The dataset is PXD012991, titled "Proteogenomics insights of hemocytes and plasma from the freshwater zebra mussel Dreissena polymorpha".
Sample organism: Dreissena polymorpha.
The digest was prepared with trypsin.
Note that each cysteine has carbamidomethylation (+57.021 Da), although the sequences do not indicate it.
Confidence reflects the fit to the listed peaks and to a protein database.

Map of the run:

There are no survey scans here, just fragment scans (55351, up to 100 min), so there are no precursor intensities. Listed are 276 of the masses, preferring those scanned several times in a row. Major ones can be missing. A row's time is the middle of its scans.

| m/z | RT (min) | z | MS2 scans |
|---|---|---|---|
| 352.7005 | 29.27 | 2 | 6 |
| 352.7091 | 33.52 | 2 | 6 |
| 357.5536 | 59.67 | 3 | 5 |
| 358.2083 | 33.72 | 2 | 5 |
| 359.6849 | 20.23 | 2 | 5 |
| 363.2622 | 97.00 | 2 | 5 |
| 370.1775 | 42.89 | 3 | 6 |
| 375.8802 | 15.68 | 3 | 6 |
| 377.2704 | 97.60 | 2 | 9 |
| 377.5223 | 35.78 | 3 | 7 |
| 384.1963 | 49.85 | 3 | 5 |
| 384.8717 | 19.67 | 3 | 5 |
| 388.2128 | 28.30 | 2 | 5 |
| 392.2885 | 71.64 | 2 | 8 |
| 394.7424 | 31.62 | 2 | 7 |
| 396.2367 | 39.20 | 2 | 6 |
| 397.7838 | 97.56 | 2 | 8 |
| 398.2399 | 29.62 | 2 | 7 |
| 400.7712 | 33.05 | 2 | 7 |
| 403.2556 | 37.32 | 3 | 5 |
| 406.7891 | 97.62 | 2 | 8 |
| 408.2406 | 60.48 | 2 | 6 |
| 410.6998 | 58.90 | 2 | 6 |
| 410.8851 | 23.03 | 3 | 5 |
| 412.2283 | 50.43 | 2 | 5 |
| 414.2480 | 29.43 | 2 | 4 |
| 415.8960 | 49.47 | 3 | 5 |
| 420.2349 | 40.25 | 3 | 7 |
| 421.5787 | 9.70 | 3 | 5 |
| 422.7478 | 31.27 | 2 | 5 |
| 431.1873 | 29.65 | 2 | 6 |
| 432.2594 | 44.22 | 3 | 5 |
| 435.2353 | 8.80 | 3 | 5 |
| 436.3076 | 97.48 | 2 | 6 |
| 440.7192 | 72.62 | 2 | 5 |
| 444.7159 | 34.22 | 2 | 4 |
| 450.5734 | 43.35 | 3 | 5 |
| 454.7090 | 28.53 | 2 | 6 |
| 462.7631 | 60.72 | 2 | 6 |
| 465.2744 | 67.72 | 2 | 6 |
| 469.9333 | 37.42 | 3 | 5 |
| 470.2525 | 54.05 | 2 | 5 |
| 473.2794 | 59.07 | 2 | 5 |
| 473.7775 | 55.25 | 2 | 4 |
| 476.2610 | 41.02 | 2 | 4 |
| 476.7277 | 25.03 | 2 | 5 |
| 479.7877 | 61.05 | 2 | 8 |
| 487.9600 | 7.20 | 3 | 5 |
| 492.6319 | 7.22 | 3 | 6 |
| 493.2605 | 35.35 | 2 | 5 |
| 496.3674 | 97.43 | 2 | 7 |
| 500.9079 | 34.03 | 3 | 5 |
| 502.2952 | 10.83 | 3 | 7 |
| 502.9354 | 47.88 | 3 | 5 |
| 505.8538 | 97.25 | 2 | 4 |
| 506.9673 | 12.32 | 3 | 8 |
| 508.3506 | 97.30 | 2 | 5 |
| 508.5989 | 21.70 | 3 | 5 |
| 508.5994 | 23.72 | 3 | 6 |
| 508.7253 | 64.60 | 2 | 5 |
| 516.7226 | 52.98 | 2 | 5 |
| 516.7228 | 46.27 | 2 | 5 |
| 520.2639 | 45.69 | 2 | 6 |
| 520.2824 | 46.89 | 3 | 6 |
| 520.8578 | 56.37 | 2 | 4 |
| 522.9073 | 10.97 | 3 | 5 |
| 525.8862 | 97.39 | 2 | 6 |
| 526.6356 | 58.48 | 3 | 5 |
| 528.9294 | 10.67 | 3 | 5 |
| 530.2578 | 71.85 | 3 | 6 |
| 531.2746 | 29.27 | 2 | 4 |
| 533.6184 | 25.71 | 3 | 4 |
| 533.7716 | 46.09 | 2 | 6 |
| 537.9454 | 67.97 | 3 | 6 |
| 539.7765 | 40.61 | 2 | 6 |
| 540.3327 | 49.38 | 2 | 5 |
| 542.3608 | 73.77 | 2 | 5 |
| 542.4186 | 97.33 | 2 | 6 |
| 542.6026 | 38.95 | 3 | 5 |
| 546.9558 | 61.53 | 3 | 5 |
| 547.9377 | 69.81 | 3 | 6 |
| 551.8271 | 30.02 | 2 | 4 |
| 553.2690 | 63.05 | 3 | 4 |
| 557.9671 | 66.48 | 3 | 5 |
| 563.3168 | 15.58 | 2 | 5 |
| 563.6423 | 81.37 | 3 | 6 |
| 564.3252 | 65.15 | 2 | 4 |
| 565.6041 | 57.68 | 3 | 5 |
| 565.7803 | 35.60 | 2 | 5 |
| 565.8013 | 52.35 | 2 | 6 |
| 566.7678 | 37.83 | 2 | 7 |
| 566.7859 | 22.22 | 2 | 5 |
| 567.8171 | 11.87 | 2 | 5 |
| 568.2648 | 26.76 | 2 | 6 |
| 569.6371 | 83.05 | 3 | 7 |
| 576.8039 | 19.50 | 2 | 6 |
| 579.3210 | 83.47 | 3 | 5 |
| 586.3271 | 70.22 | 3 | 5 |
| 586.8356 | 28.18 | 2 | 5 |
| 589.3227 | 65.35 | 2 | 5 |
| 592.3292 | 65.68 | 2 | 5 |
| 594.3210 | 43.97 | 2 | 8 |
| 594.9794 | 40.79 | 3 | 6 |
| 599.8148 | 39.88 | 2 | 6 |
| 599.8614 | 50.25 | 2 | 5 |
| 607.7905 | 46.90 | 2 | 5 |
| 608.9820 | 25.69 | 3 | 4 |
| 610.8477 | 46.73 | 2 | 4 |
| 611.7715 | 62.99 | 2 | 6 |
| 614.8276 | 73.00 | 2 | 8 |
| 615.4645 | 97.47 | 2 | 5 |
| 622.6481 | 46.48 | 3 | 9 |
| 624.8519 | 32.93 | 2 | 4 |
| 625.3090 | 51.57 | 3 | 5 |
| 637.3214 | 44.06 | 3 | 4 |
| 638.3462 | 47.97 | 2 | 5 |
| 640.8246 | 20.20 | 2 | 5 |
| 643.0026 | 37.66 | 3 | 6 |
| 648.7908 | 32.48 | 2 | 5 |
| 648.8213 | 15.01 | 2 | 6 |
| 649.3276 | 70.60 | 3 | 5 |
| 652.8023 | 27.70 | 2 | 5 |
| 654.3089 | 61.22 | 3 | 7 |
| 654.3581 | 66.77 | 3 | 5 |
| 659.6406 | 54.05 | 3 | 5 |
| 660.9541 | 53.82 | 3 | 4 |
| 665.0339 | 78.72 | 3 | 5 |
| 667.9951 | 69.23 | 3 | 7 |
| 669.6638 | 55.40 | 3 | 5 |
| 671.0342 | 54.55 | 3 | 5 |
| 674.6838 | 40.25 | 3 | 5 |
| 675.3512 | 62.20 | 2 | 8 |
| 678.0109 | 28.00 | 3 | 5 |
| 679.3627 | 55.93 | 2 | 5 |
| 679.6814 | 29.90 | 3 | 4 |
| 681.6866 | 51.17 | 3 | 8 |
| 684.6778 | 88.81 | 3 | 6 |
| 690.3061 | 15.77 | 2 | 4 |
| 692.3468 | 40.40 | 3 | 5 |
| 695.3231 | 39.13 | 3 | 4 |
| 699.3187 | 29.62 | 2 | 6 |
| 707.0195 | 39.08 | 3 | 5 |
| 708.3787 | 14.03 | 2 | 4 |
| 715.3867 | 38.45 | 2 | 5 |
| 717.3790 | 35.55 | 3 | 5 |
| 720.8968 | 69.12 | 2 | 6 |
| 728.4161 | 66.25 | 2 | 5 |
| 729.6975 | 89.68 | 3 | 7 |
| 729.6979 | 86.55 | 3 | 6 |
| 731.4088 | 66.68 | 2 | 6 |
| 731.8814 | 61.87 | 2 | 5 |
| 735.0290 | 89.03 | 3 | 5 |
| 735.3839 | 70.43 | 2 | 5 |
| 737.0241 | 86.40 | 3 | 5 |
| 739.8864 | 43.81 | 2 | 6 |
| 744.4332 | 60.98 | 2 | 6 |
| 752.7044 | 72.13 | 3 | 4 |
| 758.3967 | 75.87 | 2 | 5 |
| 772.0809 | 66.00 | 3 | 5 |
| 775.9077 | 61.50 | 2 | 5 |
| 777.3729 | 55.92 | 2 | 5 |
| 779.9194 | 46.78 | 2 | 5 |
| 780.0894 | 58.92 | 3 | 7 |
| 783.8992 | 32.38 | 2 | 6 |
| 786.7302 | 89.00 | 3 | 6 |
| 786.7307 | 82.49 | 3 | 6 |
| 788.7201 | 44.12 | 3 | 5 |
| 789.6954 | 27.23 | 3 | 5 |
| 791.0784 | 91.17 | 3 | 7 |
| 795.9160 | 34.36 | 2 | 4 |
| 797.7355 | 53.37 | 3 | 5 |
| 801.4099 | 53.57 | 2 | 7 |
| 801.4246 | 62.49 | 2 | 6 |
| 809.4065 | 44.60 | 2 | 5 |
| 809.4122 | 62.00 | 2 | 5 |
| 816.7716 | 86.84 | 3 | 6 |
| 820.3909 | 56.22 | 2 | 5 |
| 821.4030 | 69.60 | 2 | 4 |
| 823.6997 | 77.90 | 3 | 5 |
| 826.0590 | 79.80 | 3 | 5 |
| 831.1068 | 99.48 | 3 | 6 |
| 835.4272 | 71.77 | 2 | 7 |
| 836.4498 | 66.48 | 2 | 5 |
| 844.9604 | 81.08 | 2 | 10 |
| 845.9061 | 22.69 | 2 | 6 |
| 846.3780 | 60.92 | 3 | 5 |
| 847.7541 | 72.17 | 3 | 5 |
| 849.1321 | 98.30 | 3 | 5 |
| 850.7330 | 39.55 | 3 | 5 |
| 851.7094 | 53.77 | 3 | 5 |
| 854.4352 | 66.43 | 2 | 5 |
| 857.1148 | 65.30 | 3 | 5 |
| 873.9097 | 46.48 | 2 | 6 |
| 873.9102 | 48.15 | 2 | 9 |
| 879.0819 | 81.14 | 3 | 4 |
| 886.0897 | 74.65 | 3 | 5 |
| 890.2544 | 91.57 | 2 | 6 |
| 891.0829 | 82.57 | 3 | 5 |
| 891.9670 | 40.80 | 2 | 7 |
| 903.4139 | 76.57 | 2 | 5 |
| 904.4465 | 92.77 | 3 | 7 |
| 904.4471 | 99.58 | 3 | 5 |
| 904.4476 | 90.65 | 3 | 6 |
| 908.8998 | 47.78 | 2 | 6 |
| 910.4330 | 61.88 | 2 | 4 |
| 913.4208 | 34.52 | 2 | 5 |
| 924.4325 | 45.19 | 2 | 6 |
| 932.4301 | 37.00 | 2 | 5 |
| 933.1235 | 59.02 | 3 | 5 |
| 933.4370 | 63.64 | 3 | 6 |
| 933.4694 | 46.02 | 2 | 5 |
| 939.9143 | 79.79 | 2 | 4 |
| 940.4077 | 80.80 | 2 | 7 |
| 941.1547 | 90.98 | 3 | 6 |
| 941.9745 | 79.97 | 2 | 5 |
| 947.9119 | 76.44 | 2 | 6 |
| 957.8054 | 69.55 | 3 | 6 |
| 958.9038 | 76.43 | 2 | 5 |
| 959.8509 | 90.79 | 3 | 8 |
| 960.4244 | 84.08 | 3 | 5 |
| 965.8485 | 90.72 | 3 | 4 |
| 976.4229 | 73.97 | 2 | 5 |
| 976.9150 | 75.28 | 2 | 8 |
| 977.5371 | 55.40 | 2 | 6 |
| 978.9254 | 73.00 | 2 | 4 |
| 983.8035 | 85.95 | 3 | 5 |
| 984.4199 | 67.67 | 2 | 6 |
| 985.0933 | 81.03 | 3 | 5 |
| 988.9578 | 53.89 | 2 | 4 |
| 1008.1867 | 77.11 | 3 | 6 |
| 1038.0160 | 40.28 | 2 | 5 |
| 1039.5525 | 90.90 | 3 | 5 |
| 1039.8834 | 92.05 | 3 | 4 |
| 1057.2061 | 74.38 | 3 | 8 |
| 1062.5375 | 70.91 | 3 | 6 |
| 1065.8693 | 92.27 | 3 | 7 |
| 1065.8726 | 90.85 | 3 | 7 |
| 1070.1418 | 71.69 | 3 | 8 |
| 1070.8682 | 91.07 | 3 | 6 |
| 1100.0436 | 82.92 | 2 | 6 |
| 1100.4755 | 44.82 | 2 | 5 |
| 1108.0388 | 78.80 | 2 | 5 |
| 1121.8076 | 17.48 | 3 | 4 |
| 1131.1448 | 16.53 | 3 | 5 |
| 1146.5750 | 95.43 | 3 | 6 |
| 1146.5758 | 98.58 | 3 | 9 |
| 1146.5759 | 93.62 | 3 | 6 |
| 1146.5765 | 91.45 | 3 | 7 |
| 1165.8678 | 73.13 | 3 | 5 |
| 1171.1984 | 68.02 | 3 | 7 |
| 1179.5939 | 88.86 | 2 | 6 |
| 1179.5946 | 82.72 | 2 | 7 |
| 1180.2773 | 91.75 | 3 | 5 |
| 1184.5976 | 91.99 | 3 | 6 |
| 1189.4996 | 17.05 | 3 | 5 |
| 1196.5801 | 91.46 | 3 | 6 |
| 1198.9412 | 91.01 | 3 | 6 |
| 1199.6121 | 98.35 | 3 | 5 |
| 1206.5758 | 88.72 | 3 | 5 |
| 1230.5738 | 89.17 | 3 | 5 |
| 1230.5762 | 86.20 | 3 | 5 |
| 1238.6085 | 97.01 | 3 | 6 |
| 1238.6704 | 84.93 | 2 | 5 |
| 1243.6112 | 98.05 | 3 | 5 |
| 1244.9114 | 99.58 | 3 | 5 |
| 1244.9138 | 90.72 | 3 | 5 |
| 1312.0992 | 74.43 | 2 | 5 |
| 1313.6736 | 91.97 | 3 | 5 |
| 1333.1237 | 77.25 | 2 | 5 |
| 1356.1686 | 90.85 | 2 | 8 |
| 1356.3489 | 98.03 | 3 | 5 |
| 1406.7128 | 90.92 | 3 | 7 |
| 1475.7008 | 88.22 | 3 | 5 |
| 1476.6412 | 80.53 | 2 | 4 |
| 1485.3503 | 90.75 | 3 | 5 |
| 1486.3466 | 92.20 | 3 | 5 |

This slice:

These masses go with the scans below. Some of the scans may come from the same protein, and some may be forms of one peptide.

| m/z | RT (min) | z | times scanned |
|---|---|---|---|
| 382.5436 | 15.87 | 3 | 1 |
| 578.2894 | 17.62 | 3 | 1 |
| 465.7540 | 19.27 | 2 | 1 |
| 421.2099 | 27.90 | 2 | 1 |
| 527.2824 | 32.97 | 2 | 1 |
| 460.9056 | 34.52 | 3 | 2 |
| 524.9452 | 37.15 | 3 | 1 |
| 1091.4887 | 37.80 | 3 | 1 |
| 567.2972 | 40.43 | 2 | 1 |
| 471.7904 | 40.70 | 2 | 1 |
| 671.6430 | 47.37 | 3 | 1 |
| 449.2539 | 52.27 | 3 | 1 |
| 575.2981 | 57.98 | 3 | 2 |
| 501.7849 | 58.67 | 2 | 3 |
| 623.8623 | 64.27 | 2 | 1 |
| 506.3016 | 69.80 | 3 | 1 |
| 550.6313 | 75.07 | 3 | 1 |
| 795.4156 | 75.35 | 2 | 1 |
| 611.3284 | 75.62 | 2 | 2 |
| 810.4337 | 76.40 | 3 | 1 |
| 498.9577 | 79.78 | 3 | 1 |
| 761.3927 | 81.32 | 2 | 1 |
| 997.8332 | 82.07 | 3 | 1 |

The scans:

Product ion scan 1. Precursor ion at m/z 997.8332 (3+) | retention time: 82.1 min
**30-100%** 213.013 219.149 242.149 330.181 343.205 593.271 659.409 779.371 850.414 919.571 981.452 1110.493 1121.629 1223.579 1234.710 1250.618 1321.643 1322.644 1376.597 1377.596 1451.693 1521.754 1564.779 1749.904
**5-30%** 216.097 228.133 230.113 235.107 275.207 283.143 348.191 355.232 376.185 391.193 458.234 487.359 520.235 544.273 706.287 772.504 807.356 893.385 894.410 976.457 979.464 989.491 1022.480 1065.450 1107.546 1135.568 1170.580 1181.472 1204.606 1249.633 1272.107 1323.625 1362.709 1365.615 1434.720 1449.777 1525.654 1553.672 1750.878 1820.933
Best candidate: LSFVNTDTQYAGQDSQISDFLGDVLKK selected as M+2
Match confidence: 90%
Protein: Phosphorylase b kinase regulatory subunit (DPMN_077757, A0A9D3YQL0)
Fragment annotation:
y2: 275.21
y4: 487.36
y6: 659.41
y7: 772.50
y8: 919.57
y10: 1121.63
y11: 1234.71
y13: 1449.78
y16: 1749.90
y17: 1820.93
y23++: 1272.11
y24++: 1321.64
b3: 348.19
b3-H2O: 330.18
b5-NH3: 544.27
b11-NH3: 1223.58
int DFL: 376.19

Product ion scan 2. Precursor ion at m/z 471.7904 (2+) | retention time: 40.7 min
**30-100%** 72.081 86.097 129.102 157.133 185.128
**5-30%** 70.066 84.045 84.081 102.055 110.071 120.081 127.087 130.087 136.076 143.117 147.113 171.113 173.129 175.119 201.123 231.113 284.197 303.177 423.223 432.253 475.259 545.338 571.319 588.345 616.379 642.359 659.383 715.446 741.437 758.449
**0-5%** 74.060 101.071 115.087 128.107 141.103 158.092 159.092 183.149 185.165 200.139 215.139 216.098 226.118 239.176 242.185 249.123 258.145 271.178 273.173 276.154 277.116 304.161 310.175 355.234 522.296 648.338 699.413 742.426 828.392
Best candidate: AIVALK(carb)ER
Match confidence: 90%
Protein: H15 domain-containing protein (DPMN_110414, A0A9D4KCB9)
Fragment annotation:
y1: 175.12
y2: 304.16
y3: 475.26
y4: 588.35
y5: 659.38
y6: 758.45
b2: 185.13
b3: 284.20
b4: 355.23
y1-NH3: 158.09
y4-NH3: 571.32
y5-NH3: 642.36
a2: 157.13
int VA-CO: 143.12
int VA: 171.11
immonium V: 72.08
immonium E-H2O: 84.05
immonium L/I: 86.10
immonium E: 102.06

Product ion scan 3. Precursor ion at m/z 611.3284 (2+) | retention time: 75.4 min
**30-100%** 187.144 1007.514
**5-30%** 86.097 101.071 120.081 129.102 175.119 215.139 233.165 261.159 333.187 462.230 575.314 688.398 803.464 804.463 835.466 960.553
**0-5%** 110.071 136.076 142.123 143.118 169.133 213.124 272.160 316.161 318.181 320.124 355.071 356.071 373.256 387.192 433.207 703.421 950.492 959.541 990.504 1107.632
Best candidate: TIGDFLLESAR
Match confidence: 99%
Protein: PRA1 family protein (DPMN_117615, A0A9D4GLI1)
Fragment annotation:
y1: 175.12
y3: 333.19
y4: 462.23
y5: 575.31
y6: 688.40
y7: 835.47
y8: 950.49
y9: 1007.51
b2: 215.14
b3: 272.16
y3-NH3: 316.16
a2: 187.14
int FL-CO: 233.17
int FL: 261.16
int GDF: 320.12
int IGDF: 433.21
immonium L/I: 86.10
immonium F: 120.08

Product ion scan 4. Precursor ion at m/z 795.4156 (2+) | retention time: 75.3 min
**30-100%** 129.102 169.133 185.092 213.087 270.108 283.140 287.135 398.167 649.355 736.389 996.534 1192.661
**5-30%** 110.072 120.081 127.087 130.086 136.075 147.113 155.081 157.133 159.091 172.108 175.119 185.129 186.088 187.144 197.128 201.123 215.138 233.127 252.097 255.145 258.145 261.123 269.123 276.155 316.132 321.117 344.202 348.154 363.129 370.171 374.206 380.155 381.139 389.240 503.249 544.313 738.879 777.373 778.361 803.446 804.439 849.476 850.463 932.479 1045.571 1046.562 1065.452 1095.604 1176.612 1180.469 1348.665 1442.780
Best candidate: DPGQPVFLSPYIEK
Match confidence: 99%
Protein: Carboxypeptidase (DPMN_057838, A0A9D4C0Z6)
Fragment annotation:
y1: 147.11
y2: 276.16
y3: 389.24
y5: 649.36
y6: 736.39
y7: 849.48
y8: 996.53
y9: 1095.60
y10: 1192.66
b2: 213.09
b3: 270.11
b4: 398.17
y1-H2O: 129.10
y1-NH3: 130.09
y2-H2O: 258.15
b3-H2O: 252.10
b4-H2O: 380.16
b4-NH3: 381.14
a2: 185.09
a4: 370.17
int PG-CO: 127.09
int PG: 155.08
int PV-CO: 169.13
int GQ: 186.09
int PV: 197.13
int LS: 201.12
int PY-CO: 233.13
int PY: 261.12
int PGQ: 283.14
int SPY: 348.15
int PYI: 374.21
int PYIE: 503.25
int PVFLS: 544.31
immonium F: 120.08
immonium Y: 136.08

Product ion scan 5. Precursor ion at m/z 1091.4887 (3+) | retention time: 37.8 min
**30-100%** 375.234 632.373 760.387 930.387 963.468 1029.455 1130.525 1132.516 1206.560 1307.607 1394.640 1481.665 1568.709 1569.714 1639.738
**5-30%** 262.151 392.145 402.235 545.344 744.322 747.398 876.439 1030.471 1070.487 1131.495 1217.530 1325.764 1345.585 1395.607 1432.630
Best candidate: SNQREEADVTSQSAEASSSTDQSEDSGIISR selected as M+1
Match confidence: 99%
Protein: UBX domain-containing protein 4 (DPMN_058112, A0A9D4C151)
Fragment annotation:
y2: 262.15
y3: 375.23
y5: 545.34
y6: 632.37
y7: 747.40
y8: 876.44
y9: 963.47
y11: 1206.56
y12: 1307.61
y13: 1394.64
y14: 1481.67
y15: 1568.71
y16: 1639.74
b6: 744.32
b8: 930.39
b9: 1029.46
b10: 1130.53
b11: 1217.53
b12: 1345.59
b13: 1432.63
y15 13C: 1569.71

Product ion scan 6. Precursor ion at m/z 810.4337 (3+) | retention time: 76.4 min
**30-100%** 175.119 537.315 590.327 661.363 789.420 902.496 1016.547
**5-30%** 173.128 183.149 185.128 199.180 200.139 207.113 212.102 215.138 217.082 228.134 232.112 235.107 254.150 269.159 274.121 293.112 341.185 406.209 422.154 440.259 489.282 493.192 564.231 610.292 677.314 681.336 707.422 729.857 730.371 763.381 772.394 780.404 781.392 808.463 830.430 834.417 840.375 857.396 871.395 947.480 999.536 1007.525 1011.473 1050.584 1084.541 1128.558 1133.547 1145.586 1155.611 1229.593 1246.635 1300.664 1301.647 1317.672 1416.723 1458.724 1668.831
Best candidate: IIQAAYVPLPNYHALFPESQR selected as M+2
Match confidence: 50%
Other possibilities: AM(ox)TKDNNLLGRFELTGIPPAPR selected as M+2 (confidence 25%); none of these (confidence 25%)
The evidence is split between these peptides.
Protein: RRM domain-containing protein (DPMN_126386, A0A9D4H017), if the peptide is right
Fragment annotation (best match):
y1: 175.12
y6: 763.38
y8: 947.48
y9: 1084.54
y11++: 681.34
y12: 1458.72
y12++: 729.86
y14: 1668.83
y10-H2O: 1229.59
a2: 199.18

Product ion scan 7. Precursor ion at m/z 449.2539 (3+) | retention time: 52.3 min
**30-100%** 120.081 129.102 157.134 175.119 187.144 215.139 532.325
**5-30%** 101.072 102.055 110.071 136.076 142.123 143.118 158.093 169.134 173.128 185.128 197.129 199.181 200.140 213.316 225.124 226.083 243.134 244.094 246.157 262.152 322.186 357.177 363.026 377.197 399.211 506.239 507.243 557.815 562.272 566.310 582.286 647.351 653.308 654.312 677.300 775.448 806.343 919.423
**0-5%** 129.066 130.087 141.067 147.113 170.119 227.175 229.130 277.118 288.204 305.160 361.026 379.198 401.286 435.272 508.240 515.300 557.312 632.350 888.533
Best candidate: TIENIKDPLFR
Match confidence: 99%
Protein: Dynein heavy chain (DPMN_092971, A0A9D4L4Y1)
Fragment annotation:
y1: 175.12
y2: 322.19
y3: 435.27
y4: 532.33
y5: 647.35
y6: 775.45
y7: 888.53
y9++: 566.31
b2: 215.14
y1-NH3: 158.09
y2-NH3: 305.16
y4-NH3: 515.30
y9-H2O++: 557.31
b2-H2O: 197.13
a2: 187.14
int IE-H2O: 225.12
int EN-H2O: 226.08
int IE: 243.13
int EN: 244.09
int IEN: 357.18
immonium E: 102.06
immonium F: 120.08

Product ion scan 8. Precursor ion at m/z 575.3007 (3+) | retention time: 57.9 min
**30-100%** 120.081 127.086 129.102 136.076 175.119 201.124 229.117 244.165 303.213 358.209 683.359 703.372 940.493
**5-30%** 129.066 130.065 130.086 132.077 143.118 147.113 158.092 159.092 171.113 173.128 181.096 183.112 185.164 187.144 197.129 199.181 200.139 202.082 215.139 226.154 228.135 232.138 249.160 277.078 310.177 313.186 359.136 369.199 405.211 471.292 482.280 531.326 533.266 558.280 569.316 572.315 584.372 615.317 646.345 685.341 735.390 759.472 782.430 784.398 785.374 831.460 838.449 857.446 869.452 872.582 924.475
Best candidate: CPTIAAAVASVNSLHGR
Match confidence: 99%
Protein: RRM domain-containing protein (DPMN_126386, A0A9D4H017)
Fragment annotation:
y1: 175.12
y2: 232.14
y3: 369.20
y4: 482.28
y5: 569.32
y6: 683.36
y7: 782.43
y8: 869.45
y9: 940.49
b3: 359.14
b7: 685.34
b8: 784.40
y1-NH3: 158.09
b10-H2O: 924.48
int AAAV: 313.19

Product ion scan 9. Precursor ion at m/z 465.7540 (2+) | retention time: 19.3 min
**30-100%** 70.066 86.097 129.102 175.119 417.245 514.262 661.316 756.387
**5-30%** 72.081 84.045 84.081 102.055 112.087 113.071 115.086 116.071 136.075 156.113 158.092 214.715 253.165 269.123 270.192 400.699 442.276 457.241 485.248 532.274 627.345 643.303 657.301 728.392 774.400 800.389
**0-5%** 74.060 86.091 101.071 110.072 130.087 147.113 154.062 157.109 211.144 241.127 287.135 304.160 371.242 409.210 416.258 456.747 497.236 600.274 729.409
Best candidate: LREDLER
Match confidence: 90%
Fragment annotation:
y1: 175.12
y2: 304.16
y3: 417.25
y4: 532.27
y5: 661.32
y6++: 409.21
b2: 270.19
b4: 514.26
b5: 627.35
b6: 756.39
y1-H2O: 157.11
y1-NH3: 158.09
y2-NH3: 287.14
y5-H2O: 643.30
y6-NH3: 800.39
y6-NH3++: 400.70
b2-NH3: 253.17
b4-NH3: 497.24
a3: 371.24
a6: 728.39
precursor-H2O++: 456.75
precursor-NH3++: 457.24
immonium E-H2O: 84.05
immonium L/I: 86.10
immonium E: 102.06
immonium R-NH3: 112.09

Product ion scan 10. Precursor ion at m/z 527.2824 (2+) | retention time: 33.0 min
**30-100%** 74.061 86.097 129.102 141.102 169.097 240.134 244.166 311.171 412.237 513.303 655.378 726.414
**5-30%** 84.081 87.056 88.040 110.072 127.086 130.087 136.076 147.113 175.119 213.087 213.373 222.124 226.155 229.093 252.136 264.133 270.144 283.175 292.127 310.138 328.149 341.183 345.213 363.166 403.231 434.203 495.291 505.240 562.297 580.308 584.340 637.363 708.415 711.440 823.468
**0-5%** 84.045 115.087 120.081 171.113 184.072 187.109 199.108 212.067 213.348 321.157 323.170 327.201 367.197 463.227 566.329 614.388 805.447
Best candidate: (ac)-STPAAAPATPK
Match confidence: 99%
Protein: H15 domain-containing protein (DPMN_110414, A0A9D4KCB9)
Fragment annotation:
y1: 147.11
y2: 244.17
y3: 345.21
y5: 513.30
y6: 584.34
y7: 655.38
y8: 726.41
y9: 823.47
y9++: 412.24
b3: 328.15
y1-H2O: 129.10
y1-NH3: 130.09
y2-H2O: 226.16
y3-H2O: 327.20
y5-H2O: 495.29
y6-H2O: 566.33
y7-H2O: 637.36
y9-H2O++: 403.23
b2-H2O: 213.09
b3-H2O: 310.14
int PA-CO: 141.10
int PA: 169.10
int TP-CO: 171.11
int TP: 199.11
int PAA: 240.13
int TPA-H2O: 252.14
int TPA: 270.14
int PAAA: 311.17
int TPAA: 341.18
int PATP: 367.20
immonium T: 74.06
immonium K-NH3: 84.08

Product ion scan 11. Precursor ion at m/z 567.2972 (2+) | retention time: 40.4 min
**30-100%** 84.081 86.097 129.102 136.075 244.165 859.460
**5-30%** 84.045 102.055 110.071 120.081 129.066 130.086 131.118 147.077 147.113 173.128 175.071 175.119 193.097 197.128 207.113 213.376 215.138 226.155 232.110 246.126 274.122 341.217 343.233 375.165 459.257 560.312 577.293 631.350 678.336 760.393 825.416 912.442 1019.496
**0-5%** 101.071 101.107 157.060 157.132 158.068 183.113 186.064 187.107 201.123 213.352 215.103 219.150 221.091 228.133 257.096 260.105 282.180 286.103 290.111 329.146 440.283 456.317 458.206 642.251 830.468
Best candidate: ICVEAGAIGSR selected as M+1
Match confidence: 99%
Protein: N-acetylgalactosamine kinase (DPMN_060696, A0A9D4C6E5)
Fragment annotation:
y1: 175.12
y6: 560.31
y7: 631.35
y8: 760.39
y9: 859.46
y10: 1019.50
b2: 274.12
a2: 246.13
int EAGA: 329.15
immonium E-H2O: 84.05
immonium L/I: 86.10
immonium E: 102.06

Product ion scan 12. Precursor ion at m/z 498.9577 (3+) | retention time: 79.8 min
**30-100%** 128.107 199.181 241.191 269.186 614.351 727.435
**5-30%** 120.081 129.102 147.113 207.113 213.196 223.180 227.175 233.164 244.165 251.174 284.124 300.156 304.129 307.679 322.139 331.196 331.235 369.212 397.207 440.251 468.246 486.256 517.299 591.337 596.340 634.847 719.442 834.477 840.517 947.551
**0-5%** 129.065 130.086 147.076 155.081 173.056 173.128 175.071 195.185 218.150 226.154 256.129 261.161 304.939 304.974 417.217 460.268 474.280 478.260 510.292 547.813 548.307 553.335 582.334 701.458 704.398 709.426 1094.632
Best candidate: LLSSFIDKLFSPK
Match confidence: 99%
Protein: Dynein heavy chain (DPMN_092971, A0A9D4L4Y1)
Fragment annotation:
y1: 147.11
y2: 244.17
y3: 331.20
y4: 478.26
y6: 719.44
y7: 834.48
y8: 947.55
y8++: 474.28
y9: 1094.63
y9++: 547.81
y10++: 591.34
y11++: 634.85
b2: 227.18
b5: 548.31
y1-H2O: 129.10
y1-NH3: 130.09
y2-H2O: 226.15
a2: 199.18
int SSF-H2O: 304.13
int SSF: 322.14
immonium F: 120.08

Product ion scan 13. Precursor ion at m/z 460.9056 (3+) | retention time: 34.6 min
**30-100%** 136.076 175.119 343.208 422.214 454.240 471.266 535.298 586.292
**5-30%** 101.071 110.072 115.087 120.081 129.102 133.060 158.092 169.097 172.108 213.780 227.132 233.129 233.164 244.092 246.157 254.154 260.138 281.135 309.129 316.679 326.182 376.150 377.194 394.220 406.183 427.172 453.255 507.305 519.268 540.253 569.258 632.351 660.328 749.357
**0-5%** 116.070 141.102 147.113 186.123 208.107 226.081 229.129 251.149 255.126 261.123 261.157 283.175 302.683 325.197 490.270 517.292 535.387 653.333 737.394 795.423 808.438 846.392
Best candidate: GGGHILPYDQPAR
Match confidence: 99%
Protein: Carboxypeptidase (DPMN_057838, A0A9D4C0Z6)
Fragment annotation:
y1: 175.12
y2: 246.16
y3: 343.21
y3++: 172.11
y4: 471.27
y5: 586.29
y6: 749.36
b4: 309.13
b5: 422.21
b6: 535.30
b7: 632.35
b7++: 316.68
y1-NH3: 158.09
y2-NH3: 229.13
y3-H2O: 325.20
y3-NH3: 326.18
y4-H2O: 453.26
y4-NH3: 454.24
y12-H2O++: 653.33
b6-H2O: 517.29
a4: 281.14
a5: 394.22
a6: 507.31
int PA-CO: 141.10
int PA: 169.10
int PY-CO: 233.13
int DQ: 244.09
int HI: 251.15
int PY: 261.12
int PYD: 376.15
immonium Q: 101.07
immonium H: 110.07
immonium Y: 136.08

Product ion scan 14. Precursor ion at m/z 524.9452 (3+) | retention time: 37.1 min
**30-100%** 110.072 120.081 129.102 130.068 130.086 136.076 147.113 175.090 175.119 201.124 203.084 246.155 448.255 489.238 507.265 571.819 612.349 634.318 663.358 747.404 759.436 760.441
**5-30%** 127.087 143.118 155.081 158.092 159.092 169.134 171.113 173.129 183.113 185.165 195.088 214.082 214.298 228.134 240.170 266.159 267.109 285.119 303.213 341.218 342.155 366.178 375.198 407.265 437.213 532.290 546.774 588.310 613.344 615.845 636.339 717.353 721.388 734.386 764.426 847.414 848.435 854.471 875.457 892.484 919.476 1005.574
Best candidate: MAVEHIQNKDFLK
Match confidence: 99%
Protein: Carboxypeptidase (DPMN_057838, A0A9D4C0Z6)
Fragment annotation:
y1: 147.11
y3: 407.27
y6: 764.43
y7: 892.48
y8: 1005.57
y9++: 571.82
y10++: 636.34
y12++: 721.39
b2: 203.08
y1-H2O: 129.10
y1-NH3: 130.09
y6-NH3: 747.40
y7-NH3: 875.46
a2: 175.09
int VEH: 366.18
int AVEH: 437.21
immonium H: 110.07
immonium F: 120.08

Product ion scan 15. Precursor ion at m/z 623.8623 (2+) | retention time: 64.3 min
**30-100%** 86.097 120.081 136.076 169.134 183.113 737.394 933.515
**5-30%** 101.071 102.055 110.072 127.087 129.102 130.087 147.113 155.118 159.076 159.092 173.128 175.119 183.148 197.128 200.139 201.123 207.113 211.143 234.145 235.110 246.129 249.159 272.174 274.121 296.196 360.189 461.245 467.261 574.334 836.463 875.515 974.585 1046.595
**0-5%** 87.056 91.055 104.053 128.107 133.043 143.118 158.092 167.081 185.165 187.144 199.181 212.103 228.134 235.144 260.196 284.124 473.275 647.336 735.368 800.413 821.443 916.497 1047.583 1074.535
Best candidate: VTLPVYLNATR
Match confidence: 99%
Protein: Dynein heavy chain (DPMN_092971, A0A9D4L4Y1)
Fragment annotation:
y1: 175.12
y4: 461.25
y5: 574.33
y6: 737.39
y7: 836.46
y8: 933.52
y8++: 467.26
y9: 1046.60
b2: 201.12
y1-NH3: 158.09
y8-NH3: 916.50
b2-H2O: 183.11
b3-H2O: 296.20
a2: 173.13
int PV-CO: 169.13
int LP-CO: 183.15
int PV: 197.13
int LN-CO: 200.14
int LP: 211.14
int LN: 228.13
int PVY: 360.19
int LPVY: 473.28
immonium L/I: 86.10
immonium N: 87.06
immonium Y: 136.08

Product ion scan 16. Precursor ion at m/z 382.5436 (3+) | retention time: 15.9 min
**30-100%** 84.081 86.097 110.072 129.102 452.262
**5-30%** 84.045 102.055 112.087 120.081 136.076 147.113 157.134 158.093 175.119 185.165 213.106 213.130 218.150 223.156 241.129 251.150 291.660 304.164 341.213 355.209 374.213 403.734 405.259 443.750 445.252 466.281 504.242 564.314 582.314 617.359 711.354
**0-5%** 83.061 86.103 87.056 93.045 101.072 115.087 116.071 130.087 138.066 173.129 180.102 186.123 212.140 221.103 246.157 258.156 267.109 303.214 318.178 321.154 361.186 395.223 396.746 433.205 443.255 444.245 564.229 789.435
Best candidate: HLALEHAQAR
Match confidence: 99%
Protein: UBX domain-containing protein 4 (DPMN_058112, A0A9D4C151)
Fragment annotation:
y1: 175.12
y2: 246.16
y3: 374.21
y4: 445.25
y5: 582.31
y5++: 291.66
y6: 711.35
b2: 251.15
b5: 564.31
y1-NH3: 158.09
a2: 223.16
immonium E-H2O: 84.05
immonium L/I: 86.10
immonium Q: 101.07
immonium E: 102.06
immonium H: 110.07
immonium R-NH3: 112.09

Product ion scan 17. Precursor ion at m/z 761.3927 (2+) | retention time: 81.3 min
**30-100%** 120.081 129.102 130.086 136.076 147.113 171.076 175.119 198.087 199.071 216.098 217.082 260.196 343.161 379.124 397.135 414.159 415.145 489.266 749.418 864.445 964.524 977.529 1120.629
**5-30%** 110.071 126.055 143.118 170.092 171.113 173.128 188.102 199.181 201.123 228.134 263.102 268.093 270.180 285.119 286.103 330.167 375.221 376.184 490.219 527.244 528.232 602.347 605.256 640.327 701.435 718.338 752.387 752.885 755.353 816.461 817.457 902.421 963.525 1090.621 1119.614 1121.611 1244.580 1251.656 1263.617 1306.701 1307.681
Best candidate: QSSELIDFINDIK
Match confidence: 99%
Protein: Solute carrier family 12 member 9 (DPMN_125933, A0A9D4JTH9)
Fragment annotation:
y1: 147.11
y2: 260.20
y3: 375.22
y4: 489.27
y5: 602.35
y6: 749.42
y7: 864.45
y8: 977.53
y9: 1090.62
y11: 1306.70
b2: 216.10
y1-H2O: 129.10
y1-NH3: 130.09
b2-H2O: 198.09
b2-NH3: 199.07
b3-H2O: 285.12
b3-NH3: 286.10
b4-H2O: 414.16
b4-NH3: 415.15
b5-H2O: 527.24
b5-NH3: 528.23
b6-H2O: 640.33
b7-H2O: 755.35
b8-H2O: 902.42
b11-H2O: 1244.58
a2: 188.10
precursor-H2O++: 752.39
precursor-NH3++: 752.89
int SE: 217.08
int IN: 228.13
int DF: 263.10
int SEL: 330.17
int IND: 343.16
int IDF: 376.18
immonium F: 120.08

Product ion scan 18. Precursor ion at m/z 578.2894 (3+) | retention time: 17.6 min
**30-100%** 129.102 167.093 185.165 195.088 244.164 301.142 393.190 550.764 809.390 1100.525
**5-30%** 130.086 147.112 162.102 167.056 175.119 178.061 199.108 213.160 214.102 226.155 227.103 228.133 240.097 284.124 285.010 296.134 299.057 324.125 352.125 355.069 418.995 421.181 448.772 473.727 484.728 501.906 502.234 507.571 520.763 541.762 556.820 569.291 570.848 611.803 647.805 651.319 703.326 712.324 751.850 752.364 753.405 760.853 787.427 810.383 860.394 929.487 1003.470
Best candidate: LVPEGHPGHGTGYQQR
Match confidence: 99%
Protein: UBX domain-containing protein 4 (DPMN_058112, A0A9D4C151)
Fragment annotation:
y1: 175.12
y5: 651.32
y6: 752.36
y7: 809.39
y8++: 473.73
y9: 1003.47
y9++: 502.23
y10: 1100.53
y10++: 550.76
y12++: 647.81
y13++: 712.32
y14++: 760.85
y14+++: 507.57
y15++: 810.38
b2: 213.16
y13-H2O++: 703.33
y14-H2O++: 751.85
a2: 185.17
int GH-CO: 167.09
int GH: 195.09
int PE-CO: 199.11
int PE: 227.10
int PEG: 284.12
int HGT: 296.13
int PEGH: 421.18

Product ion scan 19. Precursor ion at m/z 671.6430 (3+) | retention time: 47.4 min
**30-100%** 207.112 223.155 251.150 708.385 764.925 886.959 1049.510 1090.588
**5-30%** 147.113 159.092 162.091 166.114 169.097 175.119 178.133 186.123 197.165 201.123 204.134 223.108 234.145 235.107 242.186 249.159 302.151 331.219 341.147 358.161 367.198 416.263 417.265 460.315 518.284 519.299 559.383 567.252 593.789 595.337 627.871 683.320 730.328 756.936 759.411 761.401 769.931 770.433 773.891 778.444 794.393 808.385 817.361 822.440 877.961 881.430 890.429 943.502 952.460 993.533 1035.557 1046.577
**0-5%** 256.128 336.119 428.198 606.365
Best candidate: FSYGDASVHPASPAMQYGK
Match confidence: 99%
Protein: Uncharacterized protein (DPMN_131864, A0A9D4JBJ7)
Fragment annotation:
y1: 147.11
y2: 204.13
y3: 367.20
y7: 794.39
y8: 881.43
y9: 952.46
y10: 1049.51
y11++: 593.79
y16++: 808.39
b2: 235.11
y2-H2O: 186.12
a2: 207.11

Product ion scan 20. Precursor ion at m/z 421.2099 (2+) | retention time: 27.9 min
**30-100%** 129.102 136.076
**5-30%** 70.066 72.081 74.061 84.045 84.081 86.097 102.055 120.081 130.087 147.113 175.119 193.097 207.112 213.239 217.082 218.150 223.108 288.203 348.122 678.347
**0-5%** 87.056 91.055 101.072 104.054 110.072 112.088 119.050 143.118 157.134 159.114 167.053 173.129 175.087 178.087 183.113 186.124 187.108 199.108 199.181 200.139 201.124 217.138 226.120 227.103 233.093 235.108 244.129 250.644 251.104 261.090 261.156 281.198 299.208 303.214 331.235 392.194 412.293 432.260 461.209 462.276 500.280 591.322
Best candidate: YSEMIAK
Match confidence: 99%
Protein: H15 domain-containing protein (DPMN_110414, A0A9D4KCB9)
Fragment annotation:
y1: 147.11
y2: 218.15
y3: 331.24
y4: 462.28
y5: 591.32
y6: 678.35
b2: 251.10
y1-H2O: 129.10
y1-NH3: 130.09
y2-H2O: 200.14
y2-NH3: 201.12
b2-H2O: 233.09
a2: 223.11
int SE: 217.08
int EM: 261.09
int SEM: 348.12
int SEMI: 461.21
immonium E-H2O: 84.05
immonium K-NH3: 84.08
immonium L/I: 86.10
immonium E: 102.06
immonium M: 104.05
immonium Y: 136.08

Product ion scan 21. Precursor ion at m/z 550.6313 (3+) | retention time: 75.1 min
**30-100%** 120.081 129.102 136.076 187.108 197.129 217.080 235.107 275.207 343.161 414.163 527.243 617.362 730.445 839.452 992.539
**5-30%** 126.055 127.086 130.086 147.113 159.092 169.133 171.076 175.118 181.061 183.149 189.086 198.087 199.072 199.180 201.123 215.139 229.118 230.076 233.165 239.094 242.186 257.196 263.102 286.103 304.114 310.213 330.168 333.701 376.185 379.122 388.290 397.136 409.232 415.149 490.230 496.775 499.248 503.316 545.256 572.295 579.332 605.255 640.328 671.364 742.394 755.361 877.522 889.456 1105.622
Compared with scan 17, this peptide measures about 128.10 Da heavier. Shared peaks include scan 17's y1. Shifted by that mass: scan 17's y2 to 388.29 (y3 here), y3 to 503.32 (y4 here), y4 to 617.36 (y5 here), y5 to 730.45 (y6 here), y6 to 877.52 (y7 here).
Best candidate: QSSELIDFINDIKK
Match confidence: 99%
Protein: Solute carrier family 12 member 9 (DPMN_125933, A0A9D4JTH9)
Fragment annotation:
y1: 147.11
y2: 275.21
y3: 388.29
y4: 503.32
y5: 617.36
y6: 730.45
y7: 877.52
y8: 992.54
y8++: 496.78
y9: 1105.62
b5: 545.26
y1-H2O: 129.10
y1-NH3: 130.09
y2-H2O: 257.20
b2-H2O: 198.09
b2-NH3: 199.07
b3-NH3: 286.10
b4-H2O: 414.16
b4-NH3: 415.15
b5-H2O: 527.24
b6-H2O: 640.33
b7-H2O: 755.36
int SE-CO: 189.09
int ID-CO: 201.12
int SE: 217.08
int ID: 229.12
int ND: 230.08
int DF-CO: 235.11
int IK: 242.19
int DF: 263.10
int SSE: 304.11
int SEL: 330.17
int IND: 343.16
int IDF: 376.19
int DFIN: 490.23
immonium F: 120.08

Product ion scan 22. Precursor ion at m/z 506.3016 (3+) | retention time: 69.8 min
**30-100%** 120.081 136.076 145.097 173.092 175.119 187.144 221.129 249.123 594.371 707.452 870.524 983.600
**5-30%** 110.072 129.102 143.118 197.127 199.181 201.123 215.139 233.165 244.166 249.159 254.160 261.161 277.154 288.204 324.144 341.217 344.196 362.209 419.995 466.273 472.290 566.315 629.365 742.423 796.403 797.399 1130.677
Best candidate: TALTFLYLPRPPK
Match confidence: 99%
Protein: Solute carrier family 12 member 9 (DPMN_125933, A0A9D4JTH9)
Fragment annotation:
y2: 244.17
y3: 341.22
y4++: 249.16
y5: 594.37
y6: 707.45
y7: 870.52
y8: 983.60
y9: 1130.68
b2: 173.09
y1-H2O: 129.10
b6-H2O: 629.37
a2: 145.10
int LT-CO: 187.14
int LT-H2O: 197.13
int LT: 215.14
int TF-CO: 221.13
int FL-CO: 233.17
int TF: 249.12
int PR: 254.16
int FL: 261.16
int LY: 277.15
int LTF-H2O: 344.20
int LTF: 362.21
immonium F: 120.08
immonium Y: 136.08

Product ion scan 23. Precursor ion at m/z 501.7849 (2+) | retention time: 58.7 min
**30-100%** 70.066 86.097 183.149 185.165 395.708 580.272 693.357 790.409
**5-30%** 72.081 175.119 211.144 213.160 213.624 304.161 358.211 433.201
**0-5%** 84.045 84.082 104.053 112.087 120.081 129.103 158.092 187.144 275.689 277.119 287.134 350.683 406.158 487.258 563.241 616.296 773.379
Best candidate: IVPIFEER
Match confidence: 99%
Protein: alpha-L-fucosidase (DPMN_150075, A0A9D4J1P8)
Fragment annotation:
y1: 175.12
y2: 304.16
y3: 433.20
y4: 580.27
y5: 693.36
y6: 790.41
y6++: 395.71
b2: 213.16
y1-NH3: 158.09
y2-NH3: 287.13
y4-NH3: 563.24
y6-NH3: 773.38
a2: 185.17
int PI-CO: 183.15
int PI: 211.14
int FE: 277.12
int PIF: 358.21
int FEE: 406.16
int PIFE: 487.26
int PIFEE: 616.30
immonium P: 70.07
immonium V: 72.08
immonium E-H2O: 84.05
immonium L/I: 86.10
immonium R-NH3: 112.09
immonium F: 120.08

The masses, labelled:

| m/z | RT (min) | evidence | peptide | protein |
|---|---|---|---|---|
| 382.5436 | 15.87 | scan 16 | HLALEHAQAR | UBX domain-containing protein 4 (A0A9D4C151) |
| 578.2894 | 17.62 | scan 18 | LVPEGHPGHGTGYQQR | UBX domain-containing protein 4 (A0A9D4C151) |
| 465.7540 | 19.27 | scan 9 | LREDLER | - |
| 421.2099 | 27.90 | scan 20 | YSEMIAK | H15 domain-containing protein (A0A9D4KCB9) |
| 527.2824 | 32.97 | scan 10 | (ac)-STPAAAPATPK | H15 domain-containing protein (A0A9D4KCB9) |
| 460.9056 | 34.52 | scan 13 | GGGHILPYDQPAR | Carboxypeptidase (A0A9D4C0Z6) |
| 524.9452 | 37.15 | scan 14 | MAVEHIQNKDFLK | Carboxypeptidase (A0A9D4C0Z6) |
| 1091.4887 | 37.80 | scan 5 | SNQREEADVTSQSAEASSSTDQSEDSGIISR selected as M+1 | UBX domain-containing protein 4 (A0A9D4C151) |
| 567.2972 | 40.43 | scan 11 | ICVEAGAIGSR selected as M+1 | N-acetylgalactosamine kinase (A0A9D4C6E5) |
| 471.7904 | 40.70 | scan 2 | AIVALK(carb)ER | H15 domain-containing protein (A0A9D4KCB9) |
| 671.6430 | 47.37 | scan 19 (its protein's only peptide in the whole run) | FSYGDASVHPASPAMQYGK | Uncharacterized protein (A0A9D4JBJ7) (rests on one peptide) |
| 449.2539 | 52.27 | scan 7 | TIENIKDPLFR | Dynein heavy chain (A0A9D4L4Y1) |
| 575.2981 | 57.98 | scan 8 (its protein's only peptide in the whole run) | CPTIAAAVASVNSLHGR | RRM domain-containing protein (A0A9D4H017) (rests on one peptide) |
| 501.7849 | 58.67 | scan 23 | IVPIFEER | alpha-L-fucosidase (A0A9D4J1P8) |
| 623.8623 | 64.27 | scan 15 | VTLPVYLNATR | Dynein heavy chain (A0A9D4L4Y1) |
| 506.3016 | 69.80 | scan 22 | TALTFLYLPRPPK | Solute carrier family 12 member 9 (A0A9D4JTH9) |
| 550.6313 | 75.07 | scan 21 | QSSELIDFINDIKK | Solute carrier family 12 member 9 (A0A9D4JTH9) |
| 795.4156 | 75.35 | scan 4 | DPGQPVFLSPYIEK | Carboxypeptidase (A0A9D4C0Z6) |
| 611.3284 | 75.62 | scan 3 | TIGDFLLESAR | PRA1 family protein (A0A9D4GLI1) |
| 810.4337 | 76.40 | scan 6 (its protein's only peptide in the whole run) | IIQAAYVPLPNYHALFPESQR selected as M+2 (uncertain) | RRM domain-containing protein (A0A9D4H017), if the peptide is right (rests on one peptide) |
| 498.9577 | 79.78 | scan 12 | LLSSFIDKLFSPK | Dynein heavy chain (A0A9D4L4Y1) |
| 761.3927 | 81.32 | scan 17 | QSSELIDFINDIK | Solute carrier family 12 member 9 (A0A9D4JTH9) |
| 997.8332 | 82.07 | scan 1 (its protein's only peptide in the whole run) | LSFVNTDTQYAGQDSQISDFLGDVLKK selected as M+2 | Phosphorylase b kinase regulatory subunit (A0A9D3YQL0) (rests on one peptide) |

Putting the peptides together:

- Scans 2, 10 and 20: 3 peptides of H15 domain-containing protein (DPMN_110414, A0A9D4KCB9). These scans cover residues 2-12 and 28-42 of its 192 residues.
- Scans 4, 13 and 14: 3 peptides of Carboxypeptidase (DPMN_057838, A0A9D4C0Z6). These scans cover residues 40-53, 277-289 and 450-462 of its 477 residues.
- Scans 5, 16 and 18: 3 peptides of UBX domain-containing protein 4 (DPMN_058112, A0A9D4C151). These scans cover residues 101-131, 434-449 and 453-462 of its 947 residues.
- Scans 7, 12 and 15: 3 peptides of Dynein heavy chain (DPMN_092971, A0A9D4L4Y1). These scans cover residues 46-58, 184-194 and 390-400 of its 435 residues.
- Scans 17, 21 and 22: 3 peptides of Solute carrier family 12 member 9 (DPMN_125933, A0A9D4JTH9). These scans cover residues 356-369 and 662-674 of its 710 residues.